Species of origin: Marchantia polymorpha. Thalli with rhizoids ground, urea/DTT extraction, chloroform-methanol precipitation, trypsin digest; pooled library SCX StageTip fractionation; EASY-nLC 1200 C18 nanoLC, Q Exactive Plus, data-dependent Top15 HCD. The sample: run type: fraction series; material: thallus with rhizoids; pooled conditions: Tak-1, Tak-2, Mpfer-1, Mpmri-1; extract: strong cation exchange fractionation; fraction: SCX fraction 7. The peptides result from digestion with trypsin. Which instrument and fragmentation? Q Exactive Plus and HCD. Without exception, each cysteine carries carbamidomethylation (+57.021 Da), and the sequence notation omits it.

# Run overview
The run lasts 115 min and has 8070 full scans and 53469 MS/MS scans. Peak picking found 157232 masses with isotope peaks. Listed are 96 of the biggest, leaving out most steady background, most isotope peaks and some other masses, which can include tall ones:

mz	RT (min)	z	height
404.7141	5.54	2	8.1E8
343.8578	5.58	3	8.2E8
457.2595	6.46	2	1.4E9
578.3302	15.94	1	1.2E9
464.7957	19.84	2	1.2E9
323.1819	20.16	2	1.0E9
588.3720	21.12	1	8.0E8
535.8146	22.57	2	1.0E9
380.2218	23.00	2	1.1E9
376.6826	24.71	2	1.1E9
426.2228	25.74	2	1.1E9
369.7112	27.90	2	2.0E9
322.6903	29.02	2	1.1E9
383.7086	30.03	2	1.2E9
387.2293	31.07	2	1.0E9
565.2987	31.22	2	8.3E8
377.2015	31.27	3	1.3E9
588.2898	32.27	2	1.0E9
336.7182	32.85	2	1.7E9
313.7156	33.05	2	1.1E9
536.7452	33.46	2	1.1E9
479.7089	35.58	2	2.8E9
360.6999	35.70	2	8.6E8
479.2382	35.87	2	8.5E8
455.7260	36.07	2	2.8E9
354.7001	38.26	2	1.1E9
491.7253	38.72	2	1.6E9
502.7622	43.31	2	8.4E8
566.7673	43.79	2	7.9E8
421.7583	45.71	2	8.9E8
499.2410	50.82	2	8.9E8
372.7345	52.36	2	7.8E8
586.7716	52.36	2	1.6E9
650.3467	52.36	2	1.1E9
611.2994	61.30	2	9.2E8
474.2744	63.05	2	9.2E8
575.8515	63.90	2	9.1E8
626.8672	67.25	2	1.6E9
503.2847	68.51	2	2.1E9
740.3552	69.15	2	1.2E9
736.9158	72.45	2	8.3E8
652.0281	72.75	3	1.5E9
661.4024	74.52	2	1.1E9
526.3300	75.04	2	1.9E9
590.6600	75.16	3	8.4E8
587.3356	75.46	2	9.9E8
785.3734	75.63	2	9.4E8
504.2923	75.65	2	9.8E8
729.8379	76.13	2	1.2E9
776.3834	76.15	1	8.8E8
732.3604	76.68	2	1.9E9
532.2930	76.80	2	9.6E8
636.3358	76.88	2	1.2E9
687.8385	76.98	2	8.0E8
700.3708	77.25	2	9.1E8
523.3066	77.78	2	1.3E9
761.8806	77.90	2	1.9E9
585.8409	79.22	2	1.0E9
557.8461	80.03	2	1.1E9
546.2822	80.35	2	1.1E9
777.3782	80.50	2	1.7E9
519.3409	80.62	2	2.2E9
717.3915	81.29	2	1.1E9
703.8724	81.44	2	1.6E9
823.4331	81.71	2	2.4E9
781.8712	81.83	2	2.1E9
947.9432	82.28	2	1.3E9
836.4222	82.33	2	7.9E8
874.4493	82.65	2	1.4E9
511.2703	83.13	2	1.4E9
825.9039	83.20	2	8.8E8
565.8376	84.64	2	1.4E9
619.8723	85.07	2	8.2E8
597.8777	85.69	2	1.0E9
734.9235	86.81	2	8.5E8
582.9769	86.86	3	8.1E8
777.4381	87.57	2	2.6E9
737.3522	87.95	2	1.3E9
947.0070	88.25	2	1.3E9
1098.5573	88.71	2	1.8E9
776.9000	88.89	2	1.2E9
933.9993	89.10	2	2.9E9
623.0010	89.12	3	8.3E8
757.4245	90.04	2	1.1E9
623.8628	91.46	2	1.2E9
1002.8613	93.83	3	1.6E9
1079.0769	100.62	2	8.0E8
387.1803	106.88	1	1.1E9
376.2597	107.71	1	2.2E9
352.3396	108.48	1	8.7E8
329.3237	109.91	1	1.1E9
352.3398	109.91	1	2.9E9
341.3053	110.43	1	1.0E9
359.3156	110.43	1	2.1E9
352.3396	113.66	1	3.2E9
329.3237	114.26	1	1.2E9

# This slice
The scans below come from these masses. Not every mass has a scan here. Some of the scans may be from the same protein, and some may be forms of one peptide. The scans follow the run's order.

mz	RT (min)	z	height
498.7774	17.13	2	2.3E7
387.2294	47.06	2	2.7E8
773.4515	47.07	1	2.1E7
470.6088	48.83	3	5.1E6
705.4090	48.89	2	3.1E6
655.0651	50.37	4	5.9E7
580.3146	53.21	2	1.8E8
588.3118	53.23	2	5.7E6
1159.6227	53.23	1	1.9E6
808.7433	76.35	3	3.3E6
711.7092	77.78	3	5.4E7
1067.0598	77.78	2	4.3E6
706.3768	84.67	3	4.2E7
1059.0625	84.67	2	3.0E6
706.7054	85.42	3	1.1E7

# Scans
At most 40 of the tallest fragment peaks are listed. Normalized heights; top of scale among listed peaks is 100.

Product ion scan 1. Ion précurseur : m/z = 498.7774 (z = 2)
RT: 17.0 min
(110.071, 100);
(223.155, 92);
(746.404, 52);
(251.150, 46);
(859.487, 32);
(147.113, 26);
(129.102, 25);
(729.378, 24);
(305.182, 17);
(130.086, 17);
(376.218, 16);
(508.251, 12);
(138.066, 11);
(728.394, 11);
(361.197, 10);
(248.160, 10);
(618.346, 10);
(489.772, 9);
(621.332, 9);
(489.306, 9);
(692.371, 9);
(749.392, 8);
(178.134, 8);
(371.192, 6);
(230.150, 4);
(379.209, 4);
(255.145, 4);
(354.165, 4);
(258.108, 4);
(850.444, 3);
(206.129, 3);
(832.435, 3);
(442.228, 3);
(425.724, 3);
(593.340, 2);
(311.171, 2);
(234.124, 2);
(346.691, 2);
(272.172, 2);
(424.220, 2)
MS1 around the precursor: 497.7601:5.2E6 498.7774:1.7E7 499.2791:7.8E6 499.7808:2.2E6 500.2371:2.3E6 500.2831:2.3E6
Hits:
  HIQELAGTK, probability 99%
Peak assignments:
mz,ion
110.071,imm(H)
223.155,a2
746.404,y7
251.150,b2
859.487,y8
147.113,y1
129.102,y1-18
729.378,y7-17
305.182,y3
130.086,y1-17
376.218,y4
508.251,b4
728.394,y7-18
361.197,b3-18
248.160,y2
618.346,y6
489.772,precursor-18^2+
621.332,b5
489.306,y5
692.371,b6
749.392,b7
371.192,internal IQE
230.150,y2-18
379.209,b3
258.108,internal QE
850.444,b8
832.435,b8-18
442.228,internal QELA
425.724,b8^2+
593.340,a5
311.171,b5^2+
346.691,b6^2+

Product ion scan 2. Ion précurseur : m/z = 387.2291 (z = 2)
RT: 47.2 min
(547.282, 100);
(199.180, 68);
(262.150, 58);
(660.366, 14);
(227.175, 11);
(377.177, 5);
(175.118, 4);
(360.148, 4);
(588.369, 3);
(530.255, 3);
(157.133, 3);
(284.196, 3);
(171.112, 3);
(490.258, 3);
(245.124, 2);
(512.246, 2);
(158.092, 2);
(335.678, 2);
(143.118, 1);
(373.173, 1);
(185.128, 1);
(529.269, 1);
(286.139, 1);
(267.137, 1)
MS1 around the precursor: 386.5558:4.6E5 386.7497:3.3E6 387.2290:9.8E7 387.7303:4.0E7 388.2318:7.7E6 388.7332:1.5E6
Hits:
  LIGLDSR, probability 99%
Peak assignments:
mz,ion
547.282,y5
199.180,a2
262.150,y2
660.366,y6
227.175,b2
377.177,y3
175.118,y1
360.148,y3-17
530.255,y5-17
284.196,b3
171.112,internal IG
490.258,y4
245.124,y2-17
158.092,y1-17
143.118,internal IG-28
373.173,internal GLDS
529.269,y5-18
286.139,internal GLD

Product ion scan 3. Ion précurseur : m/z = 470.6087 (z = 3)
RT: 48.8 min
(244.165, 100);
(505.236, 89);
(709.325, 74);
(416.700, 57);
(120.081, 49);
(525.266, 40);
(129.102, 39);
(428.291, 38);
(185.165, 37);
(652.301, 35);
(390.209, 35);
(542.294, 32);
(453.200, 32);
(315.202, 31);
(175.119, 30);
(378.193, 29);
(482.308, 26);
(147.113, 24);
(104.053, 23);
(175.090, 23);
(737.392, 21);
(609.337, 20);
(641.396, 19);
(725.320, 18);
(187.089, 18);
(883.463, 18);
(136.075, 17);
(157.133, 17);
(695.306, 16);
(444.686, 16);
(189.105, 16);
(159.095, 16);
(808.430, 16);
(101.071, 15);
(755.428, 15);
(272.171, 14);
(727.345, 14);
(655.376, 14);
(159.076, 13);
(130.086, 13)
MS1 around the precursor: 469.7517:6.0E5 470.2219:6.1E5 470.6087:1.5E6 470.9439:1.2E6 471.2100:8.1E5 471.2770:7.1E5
Hits:
  KAVENINNVLAPK, probability 99%
Peak assignments:
mz,ion
244.165,y2
525.266,b5-17
129.102,y1-18
428.291,y4
542.294,b5
315.202,y3
147.113,y1
641.396,y6
883.463,b8
655.376,b6
130.086,y1-17

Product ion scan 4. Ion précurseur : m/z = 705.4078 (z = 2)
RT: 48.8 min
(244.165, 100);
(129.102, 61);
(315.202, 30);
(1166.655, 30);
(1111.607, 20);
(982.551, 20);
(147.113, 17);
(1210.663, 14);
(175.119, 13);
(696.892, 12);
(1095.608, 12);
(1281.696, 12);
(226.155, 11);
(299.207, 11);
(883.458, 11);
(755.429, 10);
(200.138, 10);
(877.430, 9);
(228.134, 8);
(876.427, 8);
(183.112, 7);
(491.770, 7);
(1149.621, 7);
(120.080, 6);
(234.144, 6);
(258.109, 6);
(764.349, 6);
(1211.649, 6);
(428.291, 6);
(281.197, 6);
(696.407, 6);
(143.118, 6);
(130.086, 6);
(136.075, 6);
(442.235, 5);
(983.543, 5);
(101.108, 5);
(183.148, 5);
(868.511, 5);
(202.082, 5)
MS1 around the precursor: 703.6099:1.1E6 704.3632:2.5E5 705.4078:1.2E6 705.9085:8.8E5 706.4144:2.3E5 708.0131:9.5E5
The same neutral mass as scan 3, at another charge and at about the same time. The peaks in common include that scan's b8, y1, y2, y3 and y4.
Hits:
  KAVENINNVLAPK, probability 99%
Peak assignments:
mz,ion
244.165,y2
129.102,y1-18
315.202,y3
1166.655,b11
1111.607,y10
147.113,y1
1210.663,y11
696.892,precursor-17^2+
1095.608,b10
1281.696,y12
226.155,y2-18
299.207,b3
883.458,b8
755.429,y7
200.138,b2
228.134,internal NI
183.112,b2-17
491.770,b9^2+
1149.621,b11-17
428.291,y4
281.197,b3-18
696.407,precursor-18^2+
130.086,y1-17
442.235,b8^2+
101.108,a1
868.511,y8

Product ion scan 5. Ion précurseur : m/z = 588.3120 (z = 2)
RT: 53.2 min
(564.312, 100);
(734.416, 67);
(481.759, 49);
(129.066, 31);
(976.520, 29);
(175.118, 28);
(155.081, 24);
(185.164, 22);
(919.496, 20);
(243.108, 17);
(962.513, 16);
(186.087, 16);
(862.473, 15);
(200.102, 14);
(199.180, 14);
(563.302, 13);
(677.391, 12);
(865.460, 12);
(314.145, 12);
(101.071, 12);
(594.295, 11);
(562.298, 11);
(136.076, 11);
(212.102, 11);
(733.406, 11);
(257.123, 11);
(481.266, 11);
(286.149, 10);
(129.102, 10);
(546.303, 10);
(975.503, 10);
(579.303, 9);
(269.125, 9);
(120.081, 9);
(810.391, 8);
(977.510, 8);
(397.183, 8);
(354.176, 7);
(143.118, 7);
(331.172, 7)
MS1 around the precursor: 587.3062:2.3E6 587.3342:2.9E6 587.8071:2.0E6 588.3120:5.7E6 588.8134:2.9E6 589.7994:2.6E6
Hits:
  AGAGGQGLP[+15.9949]LYR, probability 60%
  something unlisted, probability 40%
Peak assignments:
mz,ion
564.312,y4
734.416,y6
129.066,b2
976.520,y9
175.118,y1
919.496,y8
243.108,internal GGQ
186.087,internal GQ
862.473,y7
200.102,b3
677.391,y5
314.145,b5
101.071,a2
594.295,b8-18
136.076,imm(Y)
257.123,b4
286.149,a5
546.303,y4-18
579.303,precursor-18^2+

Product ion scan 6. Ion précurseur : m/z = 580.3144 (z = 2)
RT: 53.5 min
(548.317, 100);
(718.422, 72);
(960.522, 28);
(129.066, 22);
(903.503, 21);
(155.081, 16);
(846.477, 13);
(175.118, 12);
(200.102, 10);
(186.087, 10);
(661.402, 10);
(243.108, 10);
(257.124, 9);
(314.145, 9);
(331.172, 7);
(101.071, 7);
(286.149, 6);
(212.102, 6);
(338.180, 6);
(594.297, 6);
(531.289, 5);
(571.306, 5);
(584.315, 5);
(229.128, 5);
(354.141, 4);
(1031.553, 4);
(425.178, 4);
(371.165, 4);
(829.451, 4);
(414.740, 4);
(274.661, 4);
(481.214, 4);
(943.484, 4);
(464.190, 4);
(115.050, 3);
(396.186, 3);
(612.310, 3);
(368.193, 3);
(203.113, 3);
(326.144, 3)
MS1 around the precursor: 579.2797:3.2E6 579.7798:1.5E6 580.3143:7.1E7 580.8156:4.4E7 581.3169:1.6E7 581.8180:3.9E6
Hits:
  AGAGGQGLPLYR, probability 99%
Peak assignments:
mz,ion
548.317,y4
718.422,y6
960.522,y9
129.066,b2
903.503,y8
846.477,y7
175.118,y1
200.102,b3
186.087,internal GQ
661.402,y5
243.108,internal GGQ
257.124,b4
314.145,b5
101.071,a2
286.149,a5
338.180,y2
594.297,b8-18
531.289,y4-17
571.306,precursor-18^2+
584.315,a8
229.128,a4
1031.553,y10
425.178,b6-17
829.451,y7-17
481.214,b7-18
115.050,internal GG
612.310,b8

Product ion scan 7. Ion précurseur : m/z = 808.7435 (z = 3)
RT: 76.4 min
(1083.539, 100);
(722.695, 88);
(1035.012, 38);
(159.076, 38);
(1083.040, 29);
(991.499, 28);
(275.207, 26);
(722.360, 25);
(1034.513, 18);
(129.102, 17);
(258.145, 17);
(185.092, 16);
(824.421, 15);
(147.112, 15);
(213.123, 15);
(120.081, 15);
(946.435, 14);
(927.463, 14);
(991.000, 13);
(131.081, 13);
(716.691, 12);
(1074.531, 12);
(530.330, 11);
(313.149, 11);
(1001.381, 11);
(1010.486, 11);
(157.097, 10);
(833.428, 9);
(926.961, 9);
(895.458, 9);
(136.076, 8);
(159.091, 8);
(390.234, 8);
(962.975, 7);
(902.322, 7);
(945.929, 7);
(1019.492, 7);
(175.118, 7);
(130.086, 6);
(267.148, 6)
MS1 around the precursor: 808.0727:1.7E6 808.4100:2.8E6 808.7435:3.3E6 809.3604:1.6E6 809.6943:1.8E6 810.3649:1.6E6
Hits:
  SAVPSGASTGIYEALELRDDDKK as its M+2 isotope, probability 90%
Peak assignments:
mz,ion
1083.539,y20^2+ M+1
722.695,y20^3+ M+1
1035.012,y19^2+ M+1
159.076,b2
1083.040,y20^2+
991.499,y18^2+ M+1
275.207,y2
722.360,y20^3+
1034.513,y19^2+
129.102,y1-18
258.145,b3
824.421,y14-17^2+
147.112,y1
927.463,y16^2+ M+1
991.000,y18^2+
131.081,a2
1074.531,y20-17^2+
313.149,internal PSGA
926.961,y16^2+
136.076,imm(Y)
390.234,y3
130.086,y1-17

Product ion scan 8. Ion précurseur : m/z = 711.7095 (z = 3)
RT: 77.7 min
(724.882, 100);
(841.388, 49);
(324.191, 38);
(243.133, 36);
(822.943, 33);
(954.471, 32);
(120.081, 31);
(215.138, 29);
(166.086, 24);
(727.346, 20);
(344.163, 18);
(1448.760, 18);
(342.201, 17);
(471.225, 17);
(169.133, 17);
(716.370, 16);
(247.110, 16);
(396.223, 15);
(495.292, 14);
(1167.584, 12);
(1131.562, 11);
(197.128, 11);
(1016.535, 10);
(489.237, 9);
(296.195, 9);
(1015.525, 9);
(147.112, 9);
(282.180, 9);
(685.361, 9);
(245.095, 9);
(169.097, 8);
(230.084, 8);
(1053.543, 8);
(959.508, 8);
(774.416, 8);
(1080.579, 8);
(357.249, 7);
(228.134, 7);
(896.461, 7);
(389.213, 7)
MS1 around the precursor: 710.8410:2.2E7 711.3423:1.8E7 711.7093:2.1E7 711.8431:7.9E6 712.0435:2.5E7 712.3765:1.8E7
Hits:
  ELVM[+15.9949]PVPALNVINGGSHAGNK, probability 99%
Peak assignments:
mz,ion
724.882,y15^2+
841.388,y9
324.191,b3-18
243.133,b2
822.943,y17^2+
954.471,y10
215.138,a2
727.346,y8
344.163,internal VM[+15.9949]P
1448.760,y15
342.201,b3
471.225,b4-18
169.133,internal PV-28
716.370,y15-17^2+
247.110,internal VM[+15.9949]
396.223,internal PALN
495.292,internal PALNV
1167.584,y12
197.128,internal PV
489.237,b4
147.112,y1
282.180,internal PAL
685.361,b6
245.095,internal M[+15.9949]P
169.097,internal PA
1053.543,y11
774.416,y16^2+
1080.579,b10
228.134,internal LN
896.461,y18^2+
389.213,y4

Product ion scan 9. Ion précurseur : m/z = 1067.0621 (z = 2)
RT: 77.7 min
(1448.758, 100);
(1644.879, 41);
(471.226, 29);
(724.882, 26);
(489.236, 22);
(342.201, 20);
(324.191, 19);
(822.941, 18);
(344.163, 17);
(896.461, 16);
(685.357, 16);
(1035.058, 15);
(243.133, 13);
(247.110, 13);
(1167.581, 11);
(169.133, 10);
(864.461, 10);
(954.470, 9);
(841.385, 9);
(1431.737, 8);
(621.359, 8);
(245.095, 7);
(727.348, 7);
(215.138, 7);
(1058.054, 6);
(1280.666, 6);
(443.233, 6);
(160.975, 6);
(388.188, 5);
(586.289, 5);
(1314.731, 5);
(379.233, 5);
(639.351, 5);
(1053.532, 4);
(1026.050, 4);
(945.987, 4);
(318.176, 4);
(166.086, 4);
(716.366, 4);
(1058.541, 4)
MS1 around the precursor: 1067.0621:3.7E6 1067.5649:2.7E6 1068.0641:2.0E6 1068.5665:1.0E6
The same neutral mass as scan 8, at another charge and at about the same time. The peaks in common include scan 8's y9, y10, y11, y12, y15, y15^2+, y17^2+ and y18^2+.
Hits:
  ELVM[+15.9949]PVPALNVINGGSHAGNK, probability 99%
Peak assignments:
mz,ion
1448.758,y15
1644.879,y17
471.226,b4-18
724.882,y15^2+
489.236,b4
342.201,b3
324.191,b3-18
822.941,y17^2+
344.163,internal VM[+15.9949]P
896.461,y18^2+
685.357,b6
1035.058,precursor-64^2+
243.133,b2
247.110,internal VM[+15.9949]
1167.581,y12
864.461,y18-64^2+
954.470,y10
841.385,y9
1431.737,y15-17
621.359,b6-64
245.095,internal M[+15.9949]P
727.348,y8
215.138,a2
1058.054,precursor-18^2+
1280.666,y13
443.233,internal VM[+15.9949]PV
586.289,b5
1053.532,y11
945.987,y19^2+
318.176,y3
716.366,y15-17^2+
1058.541,precursor-17^2+

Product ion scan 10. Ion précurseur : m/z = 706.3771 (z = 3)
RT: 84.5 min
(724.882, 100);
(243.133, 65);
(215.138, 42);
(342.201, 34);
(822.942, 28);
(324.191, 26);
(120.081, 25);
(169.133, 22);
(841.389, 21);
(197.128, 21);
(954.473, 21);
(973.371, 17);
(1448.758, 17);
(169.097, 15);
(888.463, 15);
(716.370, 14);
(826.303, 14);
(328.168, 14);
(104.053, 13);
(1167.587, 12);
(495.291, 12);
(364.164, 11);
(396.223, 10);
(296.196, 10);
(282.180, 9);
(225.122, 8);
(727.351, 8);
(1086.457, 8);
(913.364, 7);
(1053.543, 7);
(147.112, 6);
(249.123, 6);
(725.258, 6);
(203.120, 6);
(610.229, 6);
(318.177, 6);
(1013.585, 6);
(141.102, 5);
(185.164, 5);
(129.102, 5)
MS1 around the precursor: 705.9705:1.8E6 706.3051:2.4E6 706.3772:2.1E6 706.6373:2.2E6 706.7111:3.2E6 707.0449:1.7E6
Against scan 8, the neutral mass is about 16.00 Da lighter. Shared peaks include scan 8's y8, y9, y10, y11, y12, y15, y15^2+ and y17^2+. Moved by the same mass, divided by the ion's charge: that scan's y18^2+ to 888.463.
Hits:
  ELVMPVPALNVINGGSHAGNK, probability 99%
Peak assignments:
mz,ion
724.882,y15^2+
243.133,b2
215.138,a2
342.201,b3
822.942,y17^2+
324.191,b3-18
169.133,internal PV-28
841.389,y9
197.128,internal PV
954.473,y10
1448.758,y15
169.097,internal PA
888.463,y18^2+
716.370,y15-17^2+
328.168,internal VMP
104.053,imm(M)
1167.587,y12
495.291,internal PALNV
396.223,internal PALN
282.180,internal PAL
225.122,b2-18
727.351,y8
1053.543,y11
147.112,y1
318.177,y3
141.102,internal PA-28
129.102,y1-18

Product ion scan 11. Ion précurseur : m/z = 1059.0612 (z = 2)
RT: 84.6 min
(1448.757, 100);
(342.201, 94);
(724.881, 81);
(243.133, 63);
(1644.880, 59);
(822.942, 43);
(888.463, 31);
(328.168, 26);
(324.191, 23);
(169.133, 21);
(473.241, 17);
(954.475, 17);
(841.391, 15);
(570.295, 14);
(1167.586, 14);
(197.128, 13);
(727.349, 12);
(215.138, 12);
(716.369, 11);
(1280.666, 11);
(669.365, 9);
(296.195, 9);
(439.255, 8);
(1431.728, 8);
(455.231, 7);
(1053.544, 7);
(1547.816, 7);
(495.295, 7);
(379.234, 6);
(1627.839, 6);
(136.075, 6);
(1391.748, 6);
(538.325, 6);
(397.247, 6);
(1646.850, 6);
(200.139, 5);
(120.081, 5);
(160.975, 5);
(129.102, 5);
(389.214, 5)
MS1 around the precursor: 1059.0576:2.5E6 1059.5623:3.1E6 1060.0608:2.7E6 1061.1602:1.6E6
The same neutral mass as scan 10, at another charge and at about the same time. The peaks in common include scan 10's y9, y10, y11, y12, y15, y15^2+, y17^2+ and y18^2+.
Hits:
  ELVMPVPALNVINGGSHAGNK, probability 99%
Peak assignments:
mz,ion
1448.757,y15
342.201,b3
724.881,y15^2+
243.133,b2
1644.880,y17
822.942,y17^2+
888.463,y18^2+
328.168,internal VMP
324.191,b3-18
169.133,internal PV-28
473.241,b4
954.475,y10
841.391,y9
570.295,b5
1167.586,y12
197.128,internal PV
727.349,y8
215.138,a2
716.369,y15-17^2+
1280.666,y13
669.365,b6
1431.728,y15-17
455.231,b4-18
1053.544,y11
1547.816,y16
495.295,internal PALNV
1627.839,y17-17
129.102,y1-18
389.214,y4

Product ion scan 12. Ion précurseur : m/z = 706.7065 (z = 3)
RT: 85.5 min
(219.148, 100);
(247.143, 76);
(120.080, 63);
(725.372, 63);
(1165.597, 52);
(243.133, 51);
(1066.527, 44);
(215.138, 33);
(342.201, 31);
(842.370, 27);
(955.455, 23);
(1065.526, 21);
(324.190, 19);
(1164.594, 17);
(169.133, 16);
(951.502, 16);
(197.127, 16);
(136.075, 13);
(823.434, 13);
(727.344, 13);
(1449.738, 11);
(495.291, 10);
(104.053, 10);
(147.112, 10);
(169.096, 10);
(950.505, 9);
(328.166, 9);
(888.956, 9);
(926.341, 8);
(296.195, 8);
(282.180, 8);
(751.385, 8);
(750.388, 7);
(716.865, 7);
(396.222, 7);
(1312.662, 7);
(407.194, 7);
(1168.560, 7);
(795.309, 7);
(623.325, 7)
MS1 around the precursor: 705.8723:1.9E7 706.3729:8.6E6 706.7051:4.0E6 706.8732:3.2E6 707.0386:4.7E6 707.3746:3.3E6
Compared with scan 10, this peptide measures about 0.99 Da heavier. The peaks in common include that scan's b2, b3, y1 and y8. Shifted by that mass, divided by the ion's charge: that scan's y9 to 842.370, y10 to 955.455, y12 to 1168.560, y15 to 1449.738, y15^2+ to 725.372.
Hits:
  ELVMPVPALNVIN[+0.9840]GGSHAGNK, probability 90%
Peak assignments:
mz,ion
725.372,y15^2+
243.133,b2
215.138,a2
342.201,b3
842.370,y9
955.455,y10
324.190,b3-18
823.434,y17^2+
727.344,y8
1449.738,y15
495.291,internal PALNV
104.053,imm(M)
147.112,y1
328.166,internal VMP
888.956,y18^2+
282.180,internal PAL
716.865,y15-17^2+
396.222,internal PALN
1168.560,y12

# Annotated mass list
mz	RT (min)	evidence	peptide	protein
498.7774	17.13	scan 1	HIQELAGTK	phosphopyruvate hydratase (A0A176VEL9)
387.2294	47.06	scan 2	LIGLDSR	phosphopyruvate hydratase (A0A176VEL9)
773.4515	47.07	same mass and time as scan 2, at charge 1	LIGLDSR	phosphopyruvate hydratase (A0A176VEL9)
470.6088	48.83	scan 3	KAVENINNVLAPK	phosphopyruvate hydratase (A0A176VEL9)
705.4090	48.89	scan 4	KAVENINNVLAPK	phosphopyruvate hydratase (A0A176VEL9)
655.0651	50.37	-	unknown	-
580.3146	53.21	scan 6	AGAGGQGLPLYR	phosphopyruvate hydratase (A0A176VEL9)
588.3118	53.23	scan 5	AGAGGQGLP[+15.9949]LYR (uncertain)	phosphopyruvate hydratase (A0A176VEL9), if the peptide is right
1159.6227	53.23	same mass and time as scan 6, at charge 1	AGAGGQGLPLYR	phosphopyruvate hydratase (A0A176VEL9)
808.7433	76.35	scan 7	SAVPSGASTGIYEALELRDDDKK as its M+2 isotope	phosphopyruvate hydratase (A0A176VEL9)
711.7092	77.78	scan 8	ELVM[+15.9949]PVPALNVINGGSHAGNK	phosphopyruvate hydratase (A0A176VEL9)
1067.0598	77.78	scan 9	ELVM[+15.9949]PVPALNVINGGSHAGNK	phosphopyruvate hydratase (A0A176VEL9)
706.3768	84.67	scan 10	ELVMPVPALNVINGGSHAGNK	phosphopyruvate hydratase (A0A176VEL9)
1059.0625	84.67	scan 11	ELVMPVPALNVINGGSHAGNK	phosphopyruvate hydratase (A0A176VEL9)
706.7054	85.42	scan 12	ELVMPVPALNVIN[+0.9840]GGSHAGNK	phosphopyruvate hydratase (A0A176VEL9)

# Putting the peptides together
- Scans 1, 2, 3, 4, 6, 7, 8, 9, 10, 11 and 12: 6 peptides of phosphopyruvate hydratase (AXG93_2839s1230, A0A176VEL9). These scans cover residues 82-104, 113-132 and 168-209 of its 479 residues. Scan 5 may belong here too.